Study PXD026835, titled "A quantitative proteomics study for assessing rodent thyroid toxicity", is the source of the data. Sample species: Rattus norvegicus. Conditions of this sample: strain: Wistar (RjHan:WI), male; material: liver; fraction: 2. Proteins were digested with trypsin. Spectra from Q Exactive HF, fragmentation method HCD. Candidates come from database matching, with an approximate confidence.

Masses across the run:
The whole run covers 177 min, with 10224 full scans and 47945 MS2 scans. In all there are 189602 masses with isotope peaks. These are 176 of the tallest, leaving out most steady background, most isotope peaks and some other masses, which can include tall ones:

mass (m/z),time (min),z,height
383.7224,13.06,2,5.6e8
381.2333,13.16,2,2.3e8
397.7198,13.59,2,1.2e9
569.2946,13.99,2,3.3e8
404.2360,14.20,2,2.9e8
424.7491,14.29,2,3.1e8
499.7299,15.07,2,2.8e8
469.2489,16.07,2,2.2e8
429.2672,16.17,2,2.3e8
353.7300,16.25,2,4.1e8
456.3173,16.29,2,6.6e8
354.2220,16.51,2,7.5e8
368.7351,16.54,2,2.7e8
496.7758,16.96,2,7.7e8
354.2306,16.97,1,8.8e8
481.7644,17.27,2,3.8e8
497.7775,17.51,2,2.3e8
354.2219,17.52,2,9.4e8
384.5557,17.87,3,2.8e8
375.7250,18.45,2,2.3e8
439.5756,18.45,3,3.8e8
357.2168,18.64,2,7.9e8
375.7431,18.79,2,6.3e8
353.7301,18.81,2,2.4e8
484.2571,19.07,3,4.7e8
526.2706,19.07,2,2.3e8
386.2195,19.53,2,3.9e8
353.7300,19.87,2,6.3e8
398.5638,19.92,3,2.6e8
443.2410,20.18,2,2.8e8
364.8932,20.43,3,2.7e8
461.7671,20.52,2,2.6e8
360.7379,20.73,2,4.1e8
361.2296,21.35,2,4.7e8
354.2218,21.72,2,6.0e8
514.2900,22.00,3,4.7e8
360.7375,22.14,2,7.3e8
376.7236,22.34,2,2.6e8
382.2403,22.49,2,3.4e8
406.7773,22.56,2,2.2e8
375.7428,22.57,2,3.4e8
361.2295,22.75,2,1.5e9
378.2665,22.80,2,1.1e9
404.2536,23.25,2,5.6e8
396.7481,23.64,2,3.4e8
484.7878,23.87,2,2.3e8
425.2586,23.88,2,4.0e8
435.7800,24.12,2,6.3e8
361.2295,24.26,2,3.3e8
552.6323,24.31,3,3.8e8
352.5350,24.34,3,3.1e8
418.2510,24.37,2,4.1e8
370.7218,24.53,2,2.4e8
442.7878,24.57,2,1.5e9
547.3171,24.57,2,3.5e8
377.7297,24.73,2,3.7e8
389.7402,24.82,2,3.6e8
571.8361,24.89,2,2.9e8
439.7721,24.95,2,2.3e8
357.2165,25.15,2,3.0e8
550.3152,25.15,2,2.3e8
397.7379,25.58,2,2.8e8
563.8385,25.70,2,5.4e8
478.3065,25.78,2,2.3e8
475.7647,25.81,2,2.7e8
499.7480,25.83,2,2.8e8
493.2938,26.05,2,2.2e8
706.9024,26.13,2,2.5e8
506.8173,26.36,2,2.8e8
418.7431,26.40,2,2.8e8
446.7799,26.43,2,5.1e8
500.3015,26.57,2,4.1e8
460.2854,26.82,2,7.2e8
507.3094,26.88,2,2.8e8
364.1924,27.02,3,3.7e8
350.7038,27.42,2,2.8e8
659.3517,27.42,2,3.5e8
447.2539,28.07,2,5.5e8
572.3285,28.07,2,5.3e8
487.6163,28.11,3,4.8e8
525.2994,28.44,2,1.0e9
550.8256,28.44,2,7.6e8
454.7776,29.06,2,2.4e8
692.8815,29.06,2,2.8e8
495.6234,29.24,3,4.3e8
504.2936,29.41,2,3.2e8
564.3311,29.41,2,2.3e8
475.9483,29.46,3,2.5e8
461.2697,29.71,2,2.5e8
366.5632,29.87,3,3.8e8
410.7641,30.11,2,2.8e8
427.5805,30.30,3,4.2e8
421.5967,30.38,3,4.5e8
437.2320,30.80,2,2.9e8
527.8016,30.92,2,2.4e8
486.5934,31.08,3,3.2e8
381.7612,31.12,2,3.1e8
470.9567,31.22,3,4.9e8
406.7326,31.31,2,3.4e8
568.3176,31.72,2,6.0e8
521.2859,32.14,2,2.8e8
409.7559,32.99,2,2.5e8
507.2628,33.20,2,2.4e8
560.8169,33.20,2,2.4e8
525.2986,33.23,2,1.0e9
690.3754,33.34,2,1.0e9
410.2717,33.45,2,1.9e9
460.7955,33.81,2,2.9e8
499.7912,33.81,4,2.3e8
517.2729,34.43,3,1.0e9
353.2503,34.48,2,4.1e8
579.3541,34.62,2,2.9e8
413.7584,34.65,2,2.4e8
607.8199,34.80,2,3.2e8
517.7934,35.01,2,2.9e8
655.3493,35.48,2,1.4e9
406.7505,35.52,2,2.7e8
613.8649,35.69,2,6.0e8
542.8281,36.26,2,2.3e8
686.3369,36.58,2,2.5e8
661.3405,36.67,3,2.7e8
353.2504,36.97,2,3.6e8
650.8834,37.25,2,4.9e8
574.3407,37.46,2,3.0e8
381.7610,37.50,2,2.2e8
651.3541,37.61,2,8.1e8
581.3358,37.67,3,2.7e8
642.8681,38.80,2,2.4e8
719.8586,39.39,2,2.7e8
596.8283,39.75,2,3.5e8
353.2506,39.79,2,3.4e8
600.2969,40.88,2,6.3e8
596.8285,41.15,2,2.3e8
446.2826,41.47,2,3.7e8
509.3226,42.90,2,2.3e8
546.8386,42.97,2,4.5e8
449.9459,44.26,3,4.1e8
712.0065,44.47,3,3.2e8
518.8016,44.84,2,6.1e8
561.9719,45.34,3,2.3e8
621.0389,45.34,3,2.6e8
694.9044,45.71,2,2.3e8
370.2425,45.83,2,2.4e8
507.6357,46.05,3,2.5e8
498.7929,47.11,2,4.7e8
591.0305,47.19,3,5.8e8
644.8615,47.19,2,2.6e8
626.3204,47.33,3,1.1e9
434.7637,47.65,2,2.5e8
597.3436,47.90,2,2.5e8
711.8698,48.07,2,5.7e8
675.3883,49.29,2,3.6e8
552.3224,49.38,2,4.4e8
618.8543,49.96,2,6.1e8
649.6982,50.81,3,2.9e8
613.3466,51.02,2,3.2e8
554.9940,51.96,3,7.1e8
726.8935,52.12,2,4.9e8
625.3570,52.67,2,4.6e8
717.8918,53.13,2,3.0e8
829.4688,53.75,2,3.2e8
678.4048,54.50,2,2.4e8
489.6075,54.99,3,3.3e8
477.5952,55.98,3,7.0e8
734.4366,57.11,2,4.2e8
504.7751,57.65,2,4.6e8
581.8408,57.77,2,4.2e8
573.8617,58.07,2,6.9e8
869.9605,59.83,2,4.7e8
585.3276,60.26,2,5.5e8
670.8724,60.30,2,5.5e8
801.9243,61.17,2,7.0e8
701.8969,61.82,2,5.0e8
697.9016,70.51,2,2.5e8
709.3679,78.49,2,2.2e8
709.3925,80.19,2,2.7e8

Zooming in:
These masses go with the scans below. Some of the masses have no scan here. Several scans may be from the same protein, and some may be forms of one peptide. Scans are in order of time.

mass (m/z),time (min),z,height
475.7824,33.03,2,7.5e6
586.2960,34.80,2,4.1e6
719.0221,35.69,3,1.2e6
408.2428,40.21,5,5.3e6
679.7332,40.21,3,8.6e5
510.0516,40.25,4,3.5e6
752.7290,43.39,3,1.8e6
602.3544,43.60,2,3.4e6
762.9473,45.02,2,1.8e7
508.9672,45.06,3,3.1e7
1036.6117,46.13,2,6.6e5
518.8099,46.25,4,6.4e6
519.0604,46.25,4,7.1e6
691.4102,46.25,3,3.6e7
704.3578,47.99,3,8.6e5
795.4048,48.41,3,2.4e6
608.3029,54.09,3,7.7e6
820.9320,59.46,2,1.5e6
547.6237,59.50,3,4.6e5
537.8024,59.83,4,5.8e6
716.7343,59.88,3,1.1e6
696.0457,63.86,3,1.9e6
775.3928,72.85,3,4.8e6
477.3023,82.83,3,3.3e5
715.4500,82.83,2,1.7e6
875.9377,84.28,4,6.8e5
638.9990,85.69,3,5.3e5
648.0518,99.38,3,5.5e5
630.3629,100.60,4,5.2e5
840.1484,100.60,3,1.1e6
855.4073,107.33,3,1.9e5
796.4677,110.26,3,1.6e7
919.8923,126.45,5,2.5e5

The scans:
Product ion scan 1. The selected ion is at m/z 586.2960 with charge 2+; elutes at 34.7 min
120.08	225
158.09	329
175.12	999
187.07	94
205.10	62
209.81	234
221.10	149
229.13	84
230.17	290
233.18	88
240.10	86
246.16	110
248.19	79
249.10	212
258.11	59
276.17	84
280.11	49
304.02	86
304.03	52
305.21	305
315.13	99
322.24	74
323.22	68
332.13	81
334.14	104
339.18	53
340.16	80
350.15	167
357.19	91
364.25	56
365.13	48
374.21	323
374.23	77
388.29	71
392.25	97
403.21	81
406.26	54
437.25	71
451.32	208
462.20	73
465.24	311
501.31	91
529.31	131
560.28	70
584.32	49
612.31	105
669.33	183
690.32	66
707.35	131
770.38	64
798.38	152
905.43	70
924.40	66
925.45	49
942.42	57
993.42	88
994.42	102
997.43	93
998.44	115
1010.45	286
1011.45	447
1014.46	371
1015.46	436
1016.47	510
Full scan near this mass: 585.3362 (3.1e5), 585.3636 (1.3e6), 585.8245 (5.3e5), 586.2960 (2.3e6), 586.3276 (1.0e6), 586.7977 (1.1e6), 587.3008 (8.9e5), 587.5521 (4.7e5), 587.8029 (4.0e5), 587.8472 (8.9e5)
What each peak is:
120.08 F immonium
158.09 y1-NH3
175.12 y1
229.13 y2-NH3
246.16 y2
305.21 intact tag
315.13 int. GEQ
334.14 int. FGE
357.19 y3-NH3
374.21 y3
437.25 a1
462.20 int. FGEQ
465.24 b1
560.28 y5
584.32 a2
612.31 b2
669.33 b3
690.32 y6-NH3
707.35 y6
770.38 a4
798.38 b4
Candidate sequences:
- (+304.21)-C(+57.02)FGEQAR (99%)
From: Aminoacyl tRNA synthase complex-interacting multifunctional protein 2 (Aimp2, Q32PX2)

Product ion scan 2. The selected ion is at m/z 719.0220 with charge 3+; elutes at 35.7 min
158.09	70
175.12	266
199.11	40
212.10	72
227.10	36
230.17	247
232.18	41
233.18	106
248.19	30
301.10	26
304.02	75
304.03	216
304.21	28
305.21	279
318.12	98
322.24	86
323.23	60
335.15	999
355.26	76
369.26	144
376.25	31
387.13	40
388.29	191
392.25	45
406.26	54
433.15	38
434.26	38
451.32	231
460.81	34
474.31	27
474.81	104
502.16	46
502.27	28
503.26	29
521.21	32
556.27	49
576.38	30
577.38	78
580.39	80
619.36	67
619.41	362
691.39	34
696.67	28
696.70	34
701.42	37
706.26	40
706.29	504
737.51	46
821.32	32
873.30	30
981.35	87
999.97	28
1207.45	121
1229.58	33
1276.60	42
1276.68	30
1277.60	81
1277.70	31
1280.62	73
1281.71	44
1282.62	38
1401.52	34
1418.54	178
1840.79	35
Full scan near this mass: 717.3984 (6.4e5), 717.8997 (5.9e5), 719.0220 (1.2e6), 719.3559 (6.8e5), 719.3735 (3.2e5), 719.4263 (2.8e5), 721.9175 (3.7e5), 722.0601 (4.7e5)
What each peak is:
158.09 y1-NH3
175.12 y1
199.11 int. PE-CO
212.10 int. PN
227.10 int. PE
305.21 intact tag
318.12 y2-NH3
335.15 y2
369.26 b1^2+
387.13 int. PEC(+57.02)
433.15 y3-NH3
474.81 b3^2+
502.16 int. PEC(+57.02)D
521.21 y4
706.29 y6
737.51 b1
821.32 y7
981.35 y8
1207.45 y10
1401.52 y12-NH3
1418.54 y12
Candidate sequences:
- (+304.21)-K(+304.21)PNPEC(+57.02)DGQADC(+57.02)R (99%)
From: Transmembrane protease serine 6 (Tmprss6, A6HSK7)

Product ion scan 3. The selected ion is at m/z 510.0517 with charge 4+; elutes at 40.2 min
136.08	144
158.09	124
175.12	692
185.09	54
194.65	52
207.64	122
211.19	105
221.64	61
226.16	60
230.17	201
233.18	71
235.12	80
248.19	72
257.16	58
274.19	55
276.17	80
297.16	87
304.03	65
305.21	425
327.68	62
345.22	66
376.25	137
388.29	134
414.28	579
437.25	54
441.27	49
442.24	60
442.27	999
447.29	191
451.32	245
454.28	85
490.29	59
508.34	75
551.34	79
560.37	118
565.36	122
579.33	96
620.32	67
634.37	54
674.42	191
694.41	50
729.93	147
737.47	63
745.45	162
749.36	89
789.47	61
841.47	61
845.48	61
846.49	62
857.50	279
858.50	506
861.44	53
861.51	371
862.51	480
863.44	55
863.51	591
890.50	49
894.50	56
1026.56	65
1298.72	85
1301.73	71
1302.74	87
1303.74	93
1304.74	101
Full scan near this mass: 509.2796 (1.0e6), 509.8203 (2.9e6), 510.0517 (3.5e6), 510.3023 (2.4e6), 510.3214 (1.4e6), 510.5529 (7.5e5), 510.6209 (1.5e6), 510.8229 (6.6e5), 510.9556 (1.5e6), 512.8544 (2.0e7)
What each peak is:
221.64 b1^2+
226.16 y1^2+
305.21 intact tag
414.28 a1
442.27 b1
451.32 y1
454.28 int. PSIR
508.34 y2
551.34 a2
565.36 y3
579.33 b2
694.41 y4
729.93 y11^2+
858.50 b5-H2O
Candidate sequences:
- (+304.21)-HHPSIRPTLEGGK(+304.21) (99%)
From: Electron transfer flavoprotein-ubiquinone oxidoreductase, mitochondrial (Etfdh, Q6UPE1)

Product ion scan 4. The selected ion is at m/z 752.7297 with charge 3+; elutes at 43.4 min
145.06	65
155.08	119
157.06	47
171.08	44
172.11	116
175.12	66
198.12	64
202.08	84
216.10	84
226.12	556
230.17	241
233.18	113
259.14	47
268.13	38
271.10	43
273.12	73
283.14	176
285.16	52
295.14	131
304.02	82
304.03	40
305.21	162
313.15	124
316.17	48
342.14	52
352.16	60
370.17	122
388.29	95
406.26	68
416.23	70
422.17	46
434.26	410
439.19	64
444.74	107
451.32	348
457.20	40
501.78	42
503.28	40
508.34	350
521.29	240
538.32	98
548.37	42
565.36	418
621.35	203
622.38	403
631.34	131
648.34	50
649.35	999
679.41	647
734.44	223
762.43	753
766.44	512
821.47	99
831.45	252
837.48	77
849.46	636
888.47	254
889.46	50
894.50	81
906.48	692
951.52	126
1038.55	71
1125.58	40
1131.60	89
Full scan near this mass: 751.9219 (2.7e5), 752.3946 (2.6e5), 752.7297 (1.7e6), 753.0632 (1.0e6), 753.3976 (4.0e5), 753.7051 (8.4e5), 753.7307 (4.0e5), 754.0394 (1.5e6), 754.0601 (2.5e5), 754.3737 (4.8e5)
What each peak is:
145.06 int. SG
155.08 int. GP
198.12 int. PQ-CO
202.08 int. SGG
216.10 int. SQ
226.12 int. PQ
273.12 int. SGGA
283.14 int. GPQ
295.14 int. PQS-H2O
305.21 intact tag
313.15 int. PQS
370.17 int. SGPQ
406.26 a1
434.26 b1
451.32 y1
457.20 int. PQSSG
503.28 b2-H2O
508.34 y2
521.29 b2
565.36 y3
621.35 a3
622.38 y4
631.34 b3-H2O
649.35 b3
679.41 y5
734.44 a4
762.43 b4
766.44 y6
821.47 a5
831.45 b5-H2O
837.48 y7
849.46 b5
888.47 b6-H2O
889.46 b6-NH3
894.50 y8
906.48 b6
951.52 y9
1038.55 y10
1125.58 y11
1131.60 b8
Candidate sequences:
- (+304.21)-ESQLSGPQSSGGASGGGGK(+304.21) (99%)
From: AFG3 like matrix AAA peptidase subunit 2 (Afg3l2, F1LN92)

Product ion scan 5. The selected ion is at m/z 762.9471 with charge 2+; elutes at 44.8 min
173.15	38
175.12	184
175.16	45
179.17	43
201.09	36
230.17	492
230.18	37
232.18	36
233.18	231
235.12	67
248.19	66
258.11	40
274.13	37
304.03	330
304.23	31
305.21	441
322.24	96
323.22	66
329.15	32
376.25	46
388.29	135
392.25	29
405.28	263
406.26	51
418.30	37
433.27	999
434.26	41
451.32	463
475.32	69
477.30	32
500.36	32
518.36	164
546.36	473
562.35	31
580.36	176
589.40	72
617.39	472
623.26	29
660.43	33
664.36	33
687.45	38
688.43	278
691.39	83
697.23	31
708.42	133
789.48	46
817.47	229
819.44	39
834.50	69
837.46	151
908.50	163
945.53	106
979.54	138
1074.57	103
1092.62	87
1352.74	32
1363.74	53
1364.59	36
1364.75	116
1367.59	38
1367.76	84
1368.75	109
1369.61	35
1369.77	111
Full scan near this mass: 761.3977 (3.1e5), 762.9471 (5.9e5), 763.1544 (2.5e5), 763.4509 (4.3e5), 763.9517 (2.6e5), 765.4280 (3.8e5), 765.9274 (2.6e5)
What each peak is:
201.09 int. AE
258.11 int. EQ
305.21 intact tag
329.15 int. AEQ
405.28 a1
433.27 b1
451.32 y1
518.36 a2
546.36 b2
562.35 y2-H2O
580.36 y2
589.40 a3
617.39 b3
660.43 a4
688.43 b4
691.39 y3-NH3
708.42 y3
789.48 a5
817.47 b5
819.44 y4-H2O
837.46 y4
908.50 y5
945.53 b6
979.54 y6
1074.57 b7
1092.62 y7
Candidate sequences:
- (+304.21)-QLAAEQEK(+304.21) (99%)
From: Electron transfer flavoprotein-ubiquinone oxidoreductase, mitochondrial (Etfdh, Q6UPE1)

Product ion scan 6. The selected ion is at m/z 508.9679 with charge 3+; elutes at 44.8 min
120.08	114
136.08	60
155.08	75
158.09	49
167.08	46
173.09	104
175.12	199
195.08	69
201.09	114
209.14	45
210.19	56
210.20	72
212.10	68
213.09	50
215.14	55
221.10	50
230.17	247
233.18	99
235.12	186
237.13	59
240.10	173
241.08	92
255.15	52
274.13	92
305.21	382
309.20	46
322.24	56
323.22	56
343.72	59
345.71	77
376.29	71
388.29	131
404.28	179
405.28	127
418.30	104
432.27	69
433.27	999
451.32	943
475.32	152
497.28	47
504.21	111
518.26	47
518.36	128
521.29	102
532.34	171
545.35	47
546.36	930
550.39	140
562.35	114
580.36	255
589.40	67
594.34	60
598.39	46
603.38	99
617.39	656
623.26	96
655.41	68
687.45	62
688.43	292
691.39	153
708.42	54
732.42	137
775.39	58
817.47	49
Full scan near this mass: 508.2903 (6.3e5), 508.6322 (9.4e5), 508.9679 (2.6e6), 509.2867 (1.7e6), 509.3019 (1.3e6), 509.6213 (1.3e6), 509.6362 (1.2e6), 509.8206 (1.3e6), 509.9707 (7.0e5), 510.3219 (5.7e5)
The same neutral mass as scan 5, at another charge and at about the same time. Shared peaks include scan 5's b1, b2, b3, b4, b5, y1, y2 and y3.
What each peak is:
173.09 int. AE-CO
201.09 int. AE
305.21 intact tag
345.71 y3-H2O^2+
405.28 a1
433.27 b1
451.32 y1
518.36 a2
546.36 b2
562.35 y2-H2O
580.36 y2
589.40 a3
617.39 b3
688.43 b4
691.39 y3-NH3
708.42 y3
817.47 b5
Candidate sequences:
- (+304.21)-QLAAEQEK(+304.21) (99%)
From: Electron transfer flavoprotein-ubiquinone oxidoreductase, mitochondrial (Etfdh, Q6UPE1)

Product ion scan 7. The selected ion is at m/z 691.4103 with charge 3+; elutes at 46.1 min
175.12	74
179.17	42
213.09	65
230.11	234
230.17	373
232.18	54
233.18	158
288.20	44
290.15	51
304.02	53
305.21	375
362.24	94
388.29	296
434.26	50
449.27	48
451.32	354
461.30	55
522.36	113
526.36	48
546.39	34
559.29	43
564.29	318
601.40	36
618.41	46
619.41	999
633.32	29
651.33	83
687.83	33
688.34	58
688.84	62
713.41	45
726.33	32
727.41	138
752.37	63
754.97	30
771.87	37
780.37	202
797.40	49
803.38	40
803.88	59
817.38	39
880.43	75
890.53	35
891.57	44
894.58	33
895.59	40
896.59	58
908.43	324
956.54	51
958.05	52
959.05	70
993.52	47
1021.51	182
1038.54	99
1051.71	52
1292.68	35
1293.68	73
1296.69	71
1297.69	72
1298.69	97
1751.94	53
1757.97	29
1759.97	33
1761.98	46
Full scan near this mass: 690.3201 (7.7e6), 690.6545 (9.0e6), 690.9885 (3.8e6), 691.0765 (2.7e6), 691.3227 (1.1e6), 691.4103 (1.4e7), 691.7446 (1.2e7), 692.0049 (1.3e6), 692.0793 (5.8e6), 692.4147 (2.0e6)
What each peak is:
305.21 intact tag
362.24 b1
449.27 b2
451.32 y1
522.36 y2
526.36 y4^2+
546.39 int. LK(+304.21)
564.29 b3
601.40 y3-H2O
619.41 y3
633.32 b4-H2O
651.33 b4
727.41 b8^2+
752.37 a5
754.97 y8^2+
780.37 b5
880.43 a6
908.43 b6
993.52 a7
1021.51 b7
1051.71 y4
Candidate sequences:
- (+304.21)-GSDSEQLK(+304.21)PAK(+304.21) (99%)
From: Electron transfer flavoprotein-ubiquinone oxidoreductase, mitochondrial (Etfdh, Q6UPE1)

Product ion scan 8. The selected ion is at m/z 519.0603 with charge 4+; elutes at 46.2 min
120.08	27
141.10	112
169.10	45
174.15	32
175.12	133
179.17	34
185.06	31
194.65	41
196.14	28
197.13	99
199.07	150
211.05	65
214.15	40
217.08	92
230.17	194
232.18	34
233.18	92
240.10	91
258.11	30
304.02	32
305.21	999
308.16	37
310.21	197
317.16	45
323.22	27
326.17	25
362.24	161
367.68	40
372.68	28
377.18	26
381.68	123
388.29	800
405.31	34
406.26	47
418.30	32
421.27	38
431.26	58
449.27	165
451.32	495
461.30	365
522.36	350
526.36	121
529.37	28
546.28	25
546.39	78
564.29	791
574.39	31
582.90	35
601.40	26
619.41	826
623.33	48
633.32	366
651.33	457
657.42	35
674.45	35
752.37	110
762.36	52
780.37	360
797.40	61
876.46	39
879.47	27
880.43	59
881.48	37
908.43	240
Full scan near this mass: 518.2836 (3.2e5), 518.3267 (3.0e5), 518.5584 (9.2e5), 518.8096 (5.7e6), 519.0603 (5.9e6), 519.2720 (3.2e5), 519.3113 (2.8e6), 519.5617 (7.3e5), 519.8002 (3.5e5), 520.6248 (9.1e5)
What each peak is:
141.10 int. PA-CO
169.10 int. PA
199.07 int. SE-H2O
217.08 int. SE
240.10 int. EQ-H2O
258.11 int. EQ
305.21 intact tag
310.21 y3^2+
362.24 b1
421.27 a2
431.26 b2-H2O
449.27 b2
451.32 y1
522.36 y2
526.36 y4^2+
546.28 b3-H2O
546.39 int. LK(+304.21)
564.29 b3
574.39 y5-NH3^2+
582.90 y5^2+
601.40 y3-H2O
619.41 y3
623.33 a4
633.32 b4-H2O
651.33 b4
674.45 int. QLK(+304.21)
752.37 a5
762.36 b5-H2O
780.37 b5
880.43 a6
908.43 b6
Candidate sequences:
- (+304.21)-GSDSEQLK(+304.21)PAK(+304.21) selected as M+1 (99%)
From: Electron transfer flavoprotein-ubiquinone oxidoreductase, mitochondrial (Etfdh, Q6UPE1)

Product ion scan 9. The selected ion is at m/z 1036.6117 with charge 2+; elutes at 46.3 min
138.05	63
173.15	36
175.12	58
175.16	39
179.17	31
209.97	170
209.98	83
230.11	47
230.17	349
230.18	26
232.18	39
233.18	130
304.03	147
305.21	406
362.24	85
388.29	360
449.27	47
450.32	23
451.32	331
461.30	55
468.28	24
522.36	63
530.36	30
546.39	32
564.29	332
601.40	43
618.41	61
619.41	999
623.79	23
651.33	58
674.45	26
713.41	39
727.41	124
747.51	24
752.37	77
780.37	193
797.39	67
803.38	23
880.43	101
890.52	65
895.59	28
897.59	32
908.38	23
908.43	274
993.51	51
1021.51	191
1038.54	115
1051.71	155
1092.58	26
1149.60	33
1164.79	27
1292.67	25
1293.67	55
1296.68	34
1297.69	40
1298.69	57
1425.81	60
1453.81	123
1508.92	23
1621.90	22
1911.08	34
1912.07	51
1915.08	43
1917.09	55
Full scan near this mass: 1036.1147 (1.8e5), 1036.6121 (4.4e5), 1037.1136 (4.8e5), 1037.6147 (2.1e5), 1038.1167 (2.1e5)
The same neutral mass as scan 7, at another charge and at about the same time. Recurring here: scan 7's b5, b6, b7, b8^2+, y1, y2, y3 and y4.
What each peak is:
305.21 intact tag
362.24 b1
449.27 b2
451.32 y1
522.36 y2
530.36 int. K(+304.21)P
546.39 int. LK(+304.21)
564.29 b3
601.40 y3-H2O
619.41 y3
651.33 b4
674.45 int. QLK(+304.21)
727.41 b8^2+
752.37 a5
780.37 b5
880.43 a6
908.43 b6
993.51 a7
1021.51 b7
1051.71 y4
1164.79 y5
1425.81 a8
1453.81 b8
1508.92 y8
1621.90 b10
Candidate sequences:
- (+304.21)-GSDSEQLK(+304.21)PAK(+304.21) (99%)
From: Electron transfer flavoprotein-ubiquinone oxidoreductase, mitochondrial (Etfdh, Q6UPE1)

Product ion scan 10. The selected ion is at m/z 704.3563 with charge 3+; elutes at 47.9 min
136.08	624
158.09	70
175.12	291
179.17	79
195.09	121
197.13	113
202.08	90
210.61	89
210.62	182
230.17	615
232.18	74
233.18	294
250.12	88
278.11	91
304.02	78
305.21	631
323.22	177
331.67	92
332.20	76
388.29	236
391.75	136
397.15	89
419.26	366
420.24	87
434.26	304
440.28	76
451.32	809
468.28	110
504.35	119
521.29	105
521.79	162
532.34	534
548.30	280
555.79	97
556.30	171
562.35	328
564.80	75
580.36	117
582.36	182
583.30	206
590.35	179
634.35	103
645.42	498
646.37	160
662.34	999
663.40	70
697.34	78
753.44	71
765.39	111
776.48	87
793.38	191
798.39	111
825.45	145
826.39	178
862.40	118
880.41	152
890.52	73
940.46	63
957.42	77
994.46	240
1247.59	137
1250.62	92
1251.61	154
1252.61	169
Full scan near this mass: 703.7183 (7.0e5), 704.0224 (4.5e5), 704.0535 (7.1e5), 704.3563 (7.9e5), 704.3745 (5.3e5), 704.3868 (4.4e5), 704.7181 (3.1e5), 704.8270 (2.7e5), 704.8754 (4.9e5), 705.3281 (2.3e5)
What each peak is:
136.08 Y immonium
305.21 intact tag
434.26 b1
451.32 y1
548.30 b2
562.35 y2-H2O
580.36 y2
634.35 a3
662.34 b3
663.40 y3-CH4SO
765.39 a4
776.48 y4-CH4SO
793.38 b4
862.40 b5-H2O
880.41 b5
994.46 b6
Candidate sequences:
- (+304.21)-ENNMSNYNLM(+15.99)EK(+304.21) (90%)
From: Sulfotransferase 2A6 (Sult2a6, P22789)

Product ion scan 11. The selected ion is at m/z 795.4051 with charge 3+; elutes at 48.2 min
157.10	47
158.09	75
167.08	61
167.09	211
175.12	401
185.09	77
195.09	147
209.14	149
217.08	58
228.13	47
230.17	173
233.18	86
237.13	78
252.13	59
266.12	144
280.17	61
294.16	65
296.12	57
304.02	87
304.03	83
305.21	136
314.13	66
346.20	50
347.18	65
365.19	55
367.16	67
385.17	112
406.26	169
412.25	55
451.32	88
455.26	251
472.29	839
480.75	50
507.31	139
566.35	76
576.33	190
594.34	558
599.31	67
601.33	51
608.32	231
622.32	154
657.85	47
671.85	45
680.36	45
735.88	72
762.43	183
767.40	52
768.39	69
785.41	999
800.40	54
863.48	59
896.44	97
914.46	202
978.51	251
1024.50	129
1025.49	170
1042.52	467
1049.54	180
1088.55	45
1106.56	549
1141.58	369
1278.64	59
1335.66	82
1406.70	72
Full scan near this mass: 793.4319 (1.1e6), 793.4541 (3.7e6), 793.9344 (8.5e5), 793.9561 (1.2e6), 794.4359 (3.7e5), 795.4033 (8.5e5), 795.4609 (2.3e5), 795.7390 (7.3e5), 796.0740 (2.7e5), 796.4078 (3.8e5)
What each peak is:
157.10 int. SP-CO
158.09 y1-NH3
167.08 int. SP-H2O
167.09 int. GH-CO
175.12 y1
185.09 int. SP
195.09 int. GH
209.14 int. HV-CO
217.08 int. TD
228.13 y4-NH3^2+
237.13 int. HV
266.12 int. AGH
294.16 int. GHV
296.12 int. EPS-H2O
305.21 intact tag
314.13 int. EPS
365.19 int. HVQ
385.17 int. PATD
406.26 b1
455.26 y4-NH3
472.29 y4
507.31 b2
566.35 a3
576.33 b3-H2O
594.34 b3
601.33 y5
622.32 b10^2+
671.85 b11^2+
735.88 b12^2+
762.43 b5
767.40 y7-H2O
768.39 y7-NH3
785.41 y7
800.40 b13^2+
863.48 b6
896.44 y8-H2O
914.46 y8
978.51 b7
1024.50 y9-H2O
1025.49 y9-NH3
1042.52 y9
1049.54 b8
1088.55 b9-H2O
1106.56 b9
1141.58 y10
1278.64 y11
1335.66 y12
1406.70 y13
Candidate sequences:
- (+304.21)-TTSPATDAGHVQEPSEPSLR (99%)
From: Aminoacyl tRNA synthase complex-interacting multifunctional protein 2 (Aimp2, Q32PX2)

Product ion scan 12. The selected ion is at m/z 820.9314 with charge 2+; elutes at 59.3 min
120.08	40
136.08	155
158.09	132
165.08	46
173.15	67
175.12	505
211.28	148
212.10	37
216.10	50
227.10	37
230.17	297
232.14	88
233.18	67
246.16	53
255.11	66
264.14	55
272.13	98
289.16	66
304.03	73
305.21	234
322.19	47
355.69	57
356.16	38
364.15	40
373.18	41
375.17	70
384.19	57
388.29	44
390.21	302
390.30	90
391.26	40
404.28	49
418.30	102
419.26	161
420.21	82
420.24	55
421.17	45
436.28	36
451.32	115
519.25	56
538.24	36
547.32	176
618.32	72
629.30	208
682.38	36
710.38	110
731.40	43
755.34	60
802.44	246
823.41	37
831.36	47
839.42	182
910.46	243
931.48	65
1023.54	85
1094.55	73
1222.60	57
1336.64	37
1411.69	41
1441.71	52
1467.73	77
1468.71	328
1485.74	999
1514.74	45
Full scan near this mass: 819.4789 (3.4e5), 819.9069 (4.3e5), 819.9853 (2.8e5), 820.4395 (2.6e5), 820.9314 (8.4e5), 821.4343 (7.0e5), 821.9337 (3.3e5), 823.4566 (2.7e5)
What each peak is:
136.08 Y immonium
158.09 y1-NH3
175.12 y1
216.10 int. TN
272.13 y2-NH3
289.16 y2
305.21 intact tag
364.15 int. YEA
373.18 y3-NH3
390.21 y3
391.26 a1
419.26 b1
421.17 int. QYE
519.25 y4
547.32 b2
618.32 y5
682.38 a3
710.38 b3
731.40 y6
802.44 y7
839.42 b4
910.46 b5
931.48 y8
1023.54 b6
1094.55 y9
1222.60 y10
Candidate sequences:
- (+304.21)-NQYEALVETNR (99%)

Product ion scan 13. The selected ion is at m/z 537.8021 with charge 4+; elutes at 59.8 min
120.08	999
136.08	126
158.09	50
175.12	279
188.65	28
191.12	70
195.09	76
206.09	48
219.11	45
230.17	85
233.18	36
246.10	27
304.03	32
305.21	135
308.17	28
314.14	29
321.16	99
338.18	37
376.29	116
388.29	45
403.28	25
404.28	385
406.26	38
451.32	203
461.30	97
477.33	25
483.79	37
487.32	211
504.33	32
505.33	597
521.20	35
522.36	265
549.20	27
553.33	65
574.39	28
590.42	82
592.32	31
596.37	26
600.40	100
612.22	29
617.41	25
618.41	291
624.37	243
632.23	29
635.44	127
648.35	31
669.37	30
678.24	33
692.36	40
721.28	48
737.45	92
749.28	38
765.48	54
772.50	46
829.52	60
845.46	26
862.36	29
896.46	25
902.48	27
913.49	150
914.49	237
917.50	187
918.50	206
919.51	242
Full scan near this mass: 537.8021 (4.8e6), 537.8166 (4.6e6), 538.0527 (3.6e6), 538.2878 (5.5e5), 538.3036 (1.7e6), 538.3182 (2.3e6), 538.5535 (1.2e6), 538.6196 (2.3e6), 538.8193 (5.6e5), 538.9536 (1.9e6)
What each peak is:
120.08 F immonium
191.12 int. FA-CO
195.09 int. HG
219.11 int. FA
305.21 intact tag
308.17 int. GHL
376.29 a1
404.28 b1
451.32 y1
477.33 a2
483.79 y6^2+
487.32 b2-H2O
505.33 b2
522.36 y2
590.42 a3
592.32 y8^2+
600.40 b3-H2O
618.41 b3
635.44 y3
692.36 y10^2+
765.48 b4
772.50 y4
829.52 y5
Candidate sequences:
- (+304.21)-VTIFAEGC(+57.02)HGHLAK(+304.21) (99%)
From: Electron transfer flavoprotein-ubiquinone oxidoreductase, mitochondrial (Etfdh, Q6UPE1)

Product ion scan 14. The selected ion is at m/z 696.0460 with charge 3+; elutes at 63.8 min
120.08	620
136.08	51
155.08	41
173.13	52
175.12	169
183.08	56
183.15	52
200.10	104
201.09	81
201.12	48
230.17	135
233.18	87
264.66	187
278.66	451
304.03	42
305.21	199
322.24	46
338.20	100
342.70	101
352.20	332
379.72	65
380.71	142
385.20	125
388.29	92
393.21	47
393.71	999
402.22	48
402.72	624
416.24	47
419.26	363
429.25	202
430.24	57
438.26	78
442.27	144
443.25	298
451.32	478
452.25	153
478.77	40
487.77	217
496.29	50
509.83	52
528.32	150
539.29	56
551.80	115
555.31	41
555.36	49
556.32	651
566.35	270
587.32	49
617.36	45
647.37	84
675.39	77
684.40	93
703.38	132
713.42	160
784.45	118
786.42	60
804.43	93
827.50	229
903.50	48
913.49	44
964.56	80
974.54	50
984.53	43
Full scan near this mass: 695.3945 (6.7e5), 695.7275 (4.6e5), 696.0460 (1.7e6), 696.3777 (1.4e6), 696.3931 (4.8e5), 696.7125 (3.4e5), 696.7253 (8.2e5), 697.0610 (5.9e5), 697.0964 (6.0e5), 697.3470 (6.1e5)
What each peak is:
120.08 F immonium
173.13 int. TV-CO
183.08 int. AE-H2O
200.10 int. AQ
201.09 int. AE
201.12 int. TV
278.66 b2^2+
305.21 intact tag
352.20 b3^2+
393.71 b4-H2O^2+
402.72 b4^2+
419.26 b1
443.25 b5-H2O^2+
451.32 y1
452.25 b5^2+
478.77 b6-H2O^2+
487.77 b6^2+
528.32 a2
539.29 b2-NH3
551.80 b7^2+
556.32 b2
566.35 y2
587.32 b8^2+
675.39 a3
703.38 b3
713.42 y3
784.45 y4
786.42 b4-H2O
804.43 b4
903.50 b5
913.49 y5
974.54 b6
984.53 y6
Candidate sequences:
- (+304.21)-NHFTVAQAEAFDK(+304.21) (99%)
From: Sulfotransferase 2A6 (Sult2a6, P22789) (or a close relative)
Further peaks fit a co-eluting peptide: (+304.21)-HLEINPDHPIVETLR/3 at m/z 696.39, with y1 175.12, b2 555.36, y5 617.36, b3 684.40, y7 827.50, y8 964.56

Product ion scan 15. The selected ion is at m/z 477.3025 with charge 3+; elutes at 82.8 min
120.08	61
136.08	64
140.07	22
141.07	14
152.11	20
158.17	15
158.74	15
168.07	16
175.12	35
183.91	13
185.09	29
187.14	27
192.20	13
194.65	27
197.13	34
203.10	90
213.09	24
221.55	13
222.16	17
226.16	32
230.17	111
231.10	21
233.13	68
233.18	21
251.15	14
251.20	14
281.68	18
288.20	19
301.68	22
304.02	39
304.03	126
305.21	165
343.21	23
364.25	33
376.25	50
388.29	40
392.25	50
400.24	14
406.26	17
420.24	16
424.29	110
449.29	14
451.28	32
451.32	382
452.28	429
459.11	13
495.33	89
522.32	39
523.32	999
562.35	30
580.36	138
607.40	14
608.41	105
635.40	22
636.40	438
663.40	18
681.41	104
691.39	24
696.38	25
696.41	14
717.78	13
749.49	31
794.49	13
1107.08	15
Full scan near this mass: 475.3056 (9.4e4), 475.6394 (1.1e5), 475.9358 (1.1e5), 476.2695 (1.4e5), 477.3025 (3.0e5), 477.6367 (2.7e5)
What each peak is:
120.08 F immonium
203.10 int. TE-CO
213.09 int. TE-H2O
226.16 y1^2+
231.10 int. TE
281.68 y2-H2O^2+
305.21 intact tag
424.29 a1
451.32 y1
452.28 b1
495.33 a2
523.32 b2
562.35 y2-H2O
580.36 y2
608.41 a3
636.40 b3
663.40 y3-H2O
681.41 y3
749.49 b4
794.49 y4
Candidate sequences:
- (+304.21)-FAILTEK(+304.21) (99%)
From: Electron transfer flavoprotein-ubiquinone oxidoreductase, mitochondrial (Etfdh, Q6UPE1)

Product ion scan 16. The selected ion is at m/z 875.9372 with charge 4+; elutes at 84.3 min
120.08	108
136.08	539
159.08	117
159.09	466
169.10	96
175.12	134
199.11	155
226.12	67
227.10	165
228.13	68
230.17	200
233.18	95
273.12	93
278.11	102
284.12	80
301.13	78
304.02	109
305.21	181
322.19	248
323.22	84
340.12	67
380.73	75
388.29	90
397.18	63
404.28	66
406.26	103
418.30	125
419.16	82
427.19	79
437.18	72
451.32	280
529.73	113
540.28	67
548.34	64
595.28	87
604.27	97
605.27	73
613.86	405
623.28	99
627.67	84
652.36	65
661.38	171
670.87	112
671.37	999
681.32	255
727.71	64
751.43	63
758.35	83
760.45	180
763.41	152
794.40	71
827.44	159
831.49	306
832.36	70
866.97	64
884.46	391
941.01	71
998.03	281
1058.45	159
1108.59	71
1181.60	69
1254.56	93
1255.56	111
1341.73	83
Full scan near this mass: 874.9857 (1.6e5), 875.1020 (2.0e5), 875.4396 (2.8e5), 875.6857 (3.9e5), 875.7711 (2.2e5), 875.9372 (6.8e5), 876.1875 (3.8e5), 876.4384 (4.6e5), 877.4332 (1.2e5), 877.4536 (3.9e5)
What each peak is:
136.08 Y immonium
159.08 y2-CH4SO
159.09 W immonium
169.10 int. PA
199.11 int. PE-CO
226.12 int. GPA
227.10 int. PE
228.13 int. NI
273.12 y3-CH4SO
278.11 int. YN
284.12 int. PEG
301.13 int. NW
305.21 intact tag
406.26 b1
427.19 int. PSQN
540.28 int. PSQNI
548.34 int. K(+304.21)D
604.27 y6-CH4SO
613.86 b5^2+
671.37 b6^2+
681.32 b3
763.41 b8^2+
794.40 b4
827.44 b9^2+
832.36 y10-CH4SO
884.46 b10^2+
941.01 b11^2+
998.03 b12^2+
1058.45 y12-CH4SO
1341.73 b6
Candidate sequences:
- (+304.21)-TC(+57.02)DIK(+304.21)DPSQNINWVVPEGGGGPAYNGM(+15.99) (90%)
From: Electron transfer flavoprotein-ubiquinone oxidoreductase, mitochondrial (Etfdh, Q6UPE1)

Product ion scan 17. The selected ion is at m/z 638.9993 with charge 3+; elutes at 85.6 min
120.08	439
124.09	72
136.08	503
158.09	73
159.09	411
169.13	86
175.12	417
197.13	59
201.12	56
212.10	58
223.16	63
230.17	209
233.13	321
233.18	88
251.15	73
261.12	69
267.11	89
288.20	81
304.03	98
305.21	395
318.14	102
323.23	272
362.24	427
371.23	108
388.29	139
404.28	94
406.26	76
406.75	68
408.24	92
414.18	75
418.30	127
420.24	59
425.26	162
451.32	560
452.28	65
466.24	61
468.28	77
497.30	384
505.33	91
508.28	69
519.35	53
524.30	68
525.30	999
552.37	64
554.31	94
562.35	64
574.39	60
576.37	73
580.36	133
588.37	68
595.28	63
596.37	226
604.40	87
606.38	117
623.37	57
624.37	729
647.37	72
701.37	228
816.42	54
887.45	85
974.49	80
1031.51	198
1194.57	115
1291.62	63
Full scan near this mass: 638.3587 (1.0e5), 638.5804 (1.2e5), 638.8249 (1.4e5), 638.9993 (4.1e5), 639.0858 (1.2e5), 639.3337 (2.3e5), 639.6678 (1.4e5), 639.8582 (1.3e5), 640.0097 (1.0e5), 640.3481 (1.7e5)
What each peak is:
120.08 F immonium
136.08 Y immonium
158.09 y1-NH3
159.09 W immonium
169.13 int. VP-CO
175.12 y1
197.13 int. VP
223.16 int. HI-CO
233.13 int. PY-CO
251.15 int. HI
261.12 int. PY
267.11 int. EH
288.20 y2
305.21 intact tag
318.14 int. PYG
362.24 b1
408.24 y3-NH3
414.18 int. FEH
425.26 y3
497.30 a2
525.30 b2
554.31 y4
596.37 a3
624.37 b3
701.37 y5
887.45 y6
974.49 y7
1031.51 y8
1194.57 y9
1291.62 y10
Candidate sequences:
- (+304.21)-GYVPYGSWFEHIR (99%)
From: Sulfotransferase 2A6 (Sult2a6, P22789)

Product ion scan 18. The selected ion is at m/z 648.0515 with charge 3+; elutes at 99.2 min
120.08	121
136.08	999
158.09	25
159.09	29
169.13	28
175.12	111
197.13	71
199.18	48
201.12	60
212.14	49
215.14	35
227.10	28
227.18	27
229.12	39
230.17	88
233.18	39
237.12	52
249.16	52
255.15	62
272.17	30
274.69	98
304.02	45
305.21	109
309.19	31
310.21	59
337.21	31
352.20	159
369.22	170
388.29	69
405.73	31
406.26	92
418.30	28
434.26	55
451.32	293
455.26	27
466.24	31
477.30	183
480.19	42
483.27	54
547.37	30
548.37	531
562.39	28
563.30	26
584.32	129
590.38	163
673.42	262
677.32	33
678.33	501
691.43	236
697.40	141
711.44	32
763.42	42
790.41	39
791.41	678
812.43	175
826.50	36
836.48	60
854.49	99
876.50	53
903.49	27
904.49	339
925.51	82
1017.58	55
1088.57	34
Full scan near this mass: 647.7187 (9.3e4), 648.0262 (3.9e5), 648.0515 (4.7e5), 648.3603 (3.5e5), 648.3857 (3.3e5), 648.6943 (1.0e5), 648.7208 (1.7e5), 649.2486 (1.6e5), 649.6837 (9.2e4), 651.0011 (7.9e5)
What each peak is:
136.08 Y immonium
197.13 int. LT-H2O
199.18 int. LI-CO
201.12 int. DL-CO
215.14 int. LT
227.18 int. LI
229.12 int. DL
274.69 y2^2+
305.21 intact tag
406.26 a1
434.26 b1
451.32 y1
548.37 y2
563.30 b2
678.33 b3
711.44 y3
763.42 a4
791.41 b4
876.50 a5
904.49 b5
1017.58 b6
Candidate sequences:
- (+304.21)-EEDLILLTYPK(+304.21) (95%)
From: Sulfotransferase 2A6 (Sult2a6, P22789)

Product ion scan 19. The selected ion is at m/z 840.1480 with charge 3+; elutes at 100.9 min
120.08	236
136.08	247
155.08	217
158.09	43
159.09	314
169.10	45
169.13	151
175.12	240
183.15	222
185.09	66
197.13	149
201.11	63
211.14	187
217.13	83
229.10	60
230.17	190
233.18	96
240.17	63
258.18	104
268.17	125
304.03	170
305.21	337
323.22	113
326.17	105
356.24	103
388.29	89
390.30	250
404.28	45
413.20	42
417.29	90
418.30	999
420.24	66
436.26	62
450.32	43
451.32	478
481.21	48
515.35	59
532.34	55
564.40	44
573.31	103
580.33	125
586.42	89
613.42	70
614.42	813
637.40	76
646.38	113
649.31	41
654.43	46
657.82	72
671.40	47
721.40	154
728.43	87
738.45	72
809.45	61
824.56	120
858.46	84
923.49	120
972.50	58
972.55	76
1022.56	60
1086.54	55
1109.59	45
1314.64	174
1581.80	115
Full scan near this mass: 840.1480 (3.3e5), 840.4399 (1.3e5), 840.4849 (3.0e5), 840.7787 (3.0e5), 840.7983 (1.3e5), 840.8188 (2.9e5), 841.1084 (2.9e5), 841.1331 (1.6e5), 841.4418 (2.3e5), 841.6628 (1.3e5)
What each peak is:
136.08 Y immonium
155.08 int. PG
158.09 y1-NH3
169.13 int. PV-CO
175.12 y1
183.15 int. PI-CO
197.13 int. PV
201.11 int. PM-CO
211.14 int. PI
229.10 int. PM
268.17 int. LPG
305.21 intact tag
390.30 a1
418.30 b1
515.35 b2
586.42 a3
614.42 b3
649.31 y11-NH3^2+
657.82 y11^2+
721.40 y6
824.56 b5
858.46 y7
972.50 y8
1086.54 y9
1314.64 y11
1581.80 y14
Candidate sequences:
- (+304.21)-IPVPILPGLPMNNHGNYIVR (99%)
From: Electron transfer flavoprotein-ubiquinone oxidoreductase, mitochondrial (Etfdh, Q6UPE1)

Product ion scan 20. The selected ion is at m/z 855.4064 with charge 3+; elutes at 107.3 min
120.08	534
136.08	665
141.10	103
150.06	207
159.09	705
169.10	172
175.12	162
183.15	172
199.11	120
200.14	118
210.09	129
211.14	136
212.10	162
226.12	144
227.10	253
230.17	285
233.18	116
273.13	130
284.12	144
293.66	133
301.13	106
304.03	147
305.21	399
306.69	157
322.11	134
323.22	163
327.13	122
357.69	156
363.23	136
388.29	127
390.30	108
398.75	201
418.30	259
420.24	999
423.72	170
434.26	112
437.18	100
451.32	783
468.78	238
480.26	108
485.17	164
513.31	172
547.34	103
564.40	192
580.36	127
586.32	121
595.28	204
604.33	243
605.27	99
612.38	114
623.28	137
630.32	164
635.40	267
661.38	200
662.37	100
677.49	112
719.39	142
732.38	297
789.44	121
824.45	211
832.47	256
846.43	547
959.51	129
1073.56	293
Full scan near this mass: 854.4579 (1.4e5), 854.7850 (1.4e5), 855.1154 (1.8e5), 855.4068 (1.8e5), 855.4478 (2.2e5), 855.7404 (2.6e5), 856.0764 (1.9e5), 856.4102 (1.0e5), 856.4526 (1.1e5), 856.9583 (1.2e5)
What each peak is:
136.08 Y immonium
150.06 y1
159.09 W immonium
212.10 int. GGP
226.12 int. GPA
284.12 int. PEG
305.21 intact tag
322.11 y3
420.24 b1
485.17 y4
586.32 b3-H2O
604.33 b3
732.38 b4
846.43 b5
959.51 b6
1073.56 b7
Candidate sequences:
- (+304.21)-DPSQNINWVVPEGGGGPAYN(+0.98)GM (85%)
From: Electron transfer flavoprotein-ubiquinone oxidoreductase, mitochondrial (Etfdh, Q6UPE1)

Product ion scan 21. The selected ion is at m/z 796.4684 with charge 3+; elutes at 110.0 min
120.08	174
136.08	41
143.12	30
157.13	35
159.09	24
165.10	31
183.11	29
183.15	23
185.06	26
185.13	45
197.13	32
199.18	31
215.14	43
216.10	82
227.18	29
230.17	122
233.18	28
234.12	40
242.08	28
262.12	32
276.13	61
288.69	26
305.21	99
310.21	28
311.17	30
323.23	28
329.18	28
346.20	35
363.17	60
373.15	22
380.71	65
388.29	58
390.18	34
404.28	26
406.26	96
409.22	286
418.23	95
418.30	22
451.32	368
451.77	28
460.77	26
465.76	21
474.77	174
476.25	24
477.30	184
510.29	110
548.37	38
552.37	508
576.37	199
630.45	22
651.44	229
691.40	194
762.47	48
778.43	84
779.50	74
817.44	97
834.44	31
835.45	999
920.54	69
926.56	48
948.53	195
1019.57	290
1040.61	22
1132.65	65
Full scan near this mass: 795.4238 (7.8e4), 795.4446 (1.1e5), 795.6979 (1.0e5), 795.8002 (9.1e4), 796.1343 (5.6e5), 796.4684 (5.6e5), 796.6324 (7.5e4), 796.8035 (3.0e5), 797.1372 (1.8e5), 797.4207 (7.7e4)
What each peak is:
120.08 F immonium
157.13 int. IA-CO
185.13 int. IA
197.13 int. LT-H2O
199.18 int. LL-CO
215.14 int. LT
216.10 int. TN
227.18 int. LL
234.12 int. NF-CO
262.12 int. NF
276.13 int. FQ
305.21 intact tag
311.17 int. LTN-H2O
329.18 int. LTN
363.17 int. TNF
390.18 int. NFQ
406.26 b1
451.32 y1
476.25 int. LTNF
477.30 b2
548.37 a3
552.37 y2
576.37 b3
651.44 y3
691.40 b4
762.47 y4-NH3
778.43 b5
779.50 y4
817.44 b6-H2O
835.45 b6
920.54 a7
926.56 y5
948.53 b7
1019.57 b8
1040.61 y6
1132.65 b9
Candidate sequences:
- (+304.21)-TAVDSGIALLTNFQVTK(+304.21) selected as M+1 (90%)
From: Carbamoyl-phosphate synthase [ammonia], mitochondrial (Cps1, P07756)

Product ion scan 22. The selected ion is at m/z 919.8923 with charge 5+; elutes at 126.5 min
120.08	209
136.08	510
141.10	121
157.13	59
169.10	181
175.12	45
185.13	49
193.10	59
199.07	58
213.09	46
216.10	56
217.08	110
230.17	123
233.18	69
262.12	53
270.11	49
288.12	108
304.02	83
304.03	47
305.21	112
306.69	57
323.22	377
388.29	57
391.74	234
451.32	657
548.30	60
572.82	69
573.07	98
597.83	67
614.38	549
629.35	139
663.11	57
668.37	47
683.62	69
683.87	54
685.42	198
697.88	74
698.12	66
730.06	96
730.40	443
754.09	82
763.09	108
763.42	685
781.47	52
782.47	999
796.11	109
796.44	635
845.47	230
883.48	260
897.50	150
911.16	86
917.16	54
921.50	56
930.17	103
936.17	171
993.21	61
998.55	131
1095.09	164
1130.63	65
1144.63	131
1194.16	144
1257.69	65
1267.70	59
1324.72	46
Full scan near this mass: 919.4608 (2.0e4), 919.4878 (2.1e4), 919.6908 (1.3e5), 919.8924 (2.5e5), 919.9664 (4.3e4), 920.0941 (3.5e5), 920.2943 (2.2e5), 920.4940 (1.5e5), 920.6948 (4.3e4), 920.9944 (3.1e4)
What each peak is: no ion series assigned
Candidate sequences: none found

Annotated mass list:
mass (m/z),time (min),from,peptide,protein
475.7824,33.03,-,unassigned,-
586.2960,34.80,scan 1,(+304.21)-C(+57.02)FGEQAR,Aimp2
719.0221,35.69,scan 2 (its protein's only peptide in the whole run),(+304.21)-K(+304.21)PNPEC(+57.02)DGQADC(+57.02)R,Tmprss6 (rests on one peptide)
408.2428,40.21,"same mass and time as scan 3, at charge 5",(+304.21)-HHPSIRPTLEGGK(+304.21),Etfdh
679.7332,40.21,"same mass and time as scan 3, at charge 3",(+304.21)-HHPSIRPTLEGGK(+304.21),Etfdh
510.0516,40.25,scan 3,(+304.21)-HHPSIRPTLEGGK(+304.21),Etfdh
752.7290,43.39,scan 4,(+304.21)-ESQLSGPQSSGGASGGGGK(+304.21),Afg3l2
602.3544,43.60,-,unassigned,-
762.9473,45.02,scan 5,(+304.21)-QLAAEQEK(+304.21),Etfdh
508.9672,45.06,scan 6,(+304.21)-QLAAEQEK(+304.21),Etfdh
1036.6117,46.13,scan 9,(+304.21)-GSDSEQLK(+304.21)PAK(+304.21),Etfdh
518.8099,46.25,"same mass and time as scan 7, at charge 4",(+304.21)-GSDSEQLK(+304.21)PAK(+304.21),Etfdh
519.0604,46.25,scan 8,(+304.21)-GSDSEQLK(+304.21)PAK(+304.21) selected as M+1,Etfdh
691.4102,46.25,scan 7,(+304.21)-GSDSEQLK(+304.21)PAK(+304.21),Etfdh
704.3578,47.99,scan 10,(+304.21)-ENNMSNYNLM(+15.99)EK(+304.21),Sult2a6
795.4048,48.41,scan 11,(+304.21)-TTSPATDAGHVQEPSEPSLR,Aimp2
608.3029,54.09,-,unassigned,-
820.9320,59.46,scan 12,(+304.21)-NQYEALVETNR,-
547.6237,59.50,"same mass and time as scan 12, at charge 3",(+304.21)-NQYEALVETNR,-
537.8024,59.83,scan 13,(+304.21)-VTIFAEGC(+57.02)HGHLAK(+304.21),Etfdh
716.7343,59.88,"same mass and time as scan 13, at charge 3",(+304.21)-VTIFAEGC(+57.02)HGHLAK(+304.21),Etfdh
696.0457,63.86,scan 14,(+304.21)-NHFTVAQAEAFDK(+304.21),Sult2a6 (or a close relative)
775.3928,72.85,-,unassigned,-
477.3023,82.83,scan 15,(+304.21)-FAILTEK(+304.21),Etfdh
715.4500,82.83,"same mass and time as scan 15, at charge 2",(+304.21)-FAILTEK(+304.21),Etfdh
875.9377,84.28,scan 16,(+304.21)-TC(+57.02)DIK(+304.21)DPSQNINWVVPEGGGGPAYNGM(+15.99),Etfdh
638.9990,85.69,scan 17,(+304.21)-GYVPYGSWFEHIR,Sult2a6
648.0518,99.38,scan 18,(+304.21)-EEDLILLTYPK(+304.21),Sult2a6
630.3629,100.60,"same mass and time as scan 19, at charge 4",(+304.21)-IPVPILPGLPMNNHGNYIVR,Etfdh
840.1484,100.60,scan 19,(+304.21)-IPVPILPGLPMNNHGNYIVR,Etfdh
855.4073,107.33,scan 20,(+304.21)-DPSQNINWVVPEGGGGPAYN(+0.98)GM,Etfdh
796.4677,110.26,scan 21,(+304.21)-TAVDSGIALLTNFQVTK(+304.21) selected as M+1,Cps1
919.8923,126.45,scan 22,unassigned,-

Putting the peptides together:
- Scans 1 and 11: 2 peptides of Aminoacyl tRNA synthase complex-interacting multifunctional protein 2 (Aimp2, Q32PX2). These scans cover residues 34-53 and 168-174 of its 320 residues.
- Scans 3, 5, 6, 7, 8, 9, 13, 15, 16, 19 and 20: 8 peptides of Electron transfer flavoprotein-ubiquinone oxidoreductase, mitochondrial (Etfdh, Q6UPE1). These scans cover residues 88-95, 146-152, 155-174, 240-253, 344-356, 489-499 and 590-616 of its 616 residues.
- Scans 10, 14, 17 and 18: 4 peptides of Sulfotransferase 2A6 (Sult2a6, P22789). These scans cover residues 33-43, 155-167, 224-235 and 255-267 of its 284 residues. 1 of the peptides could also come from a close relative.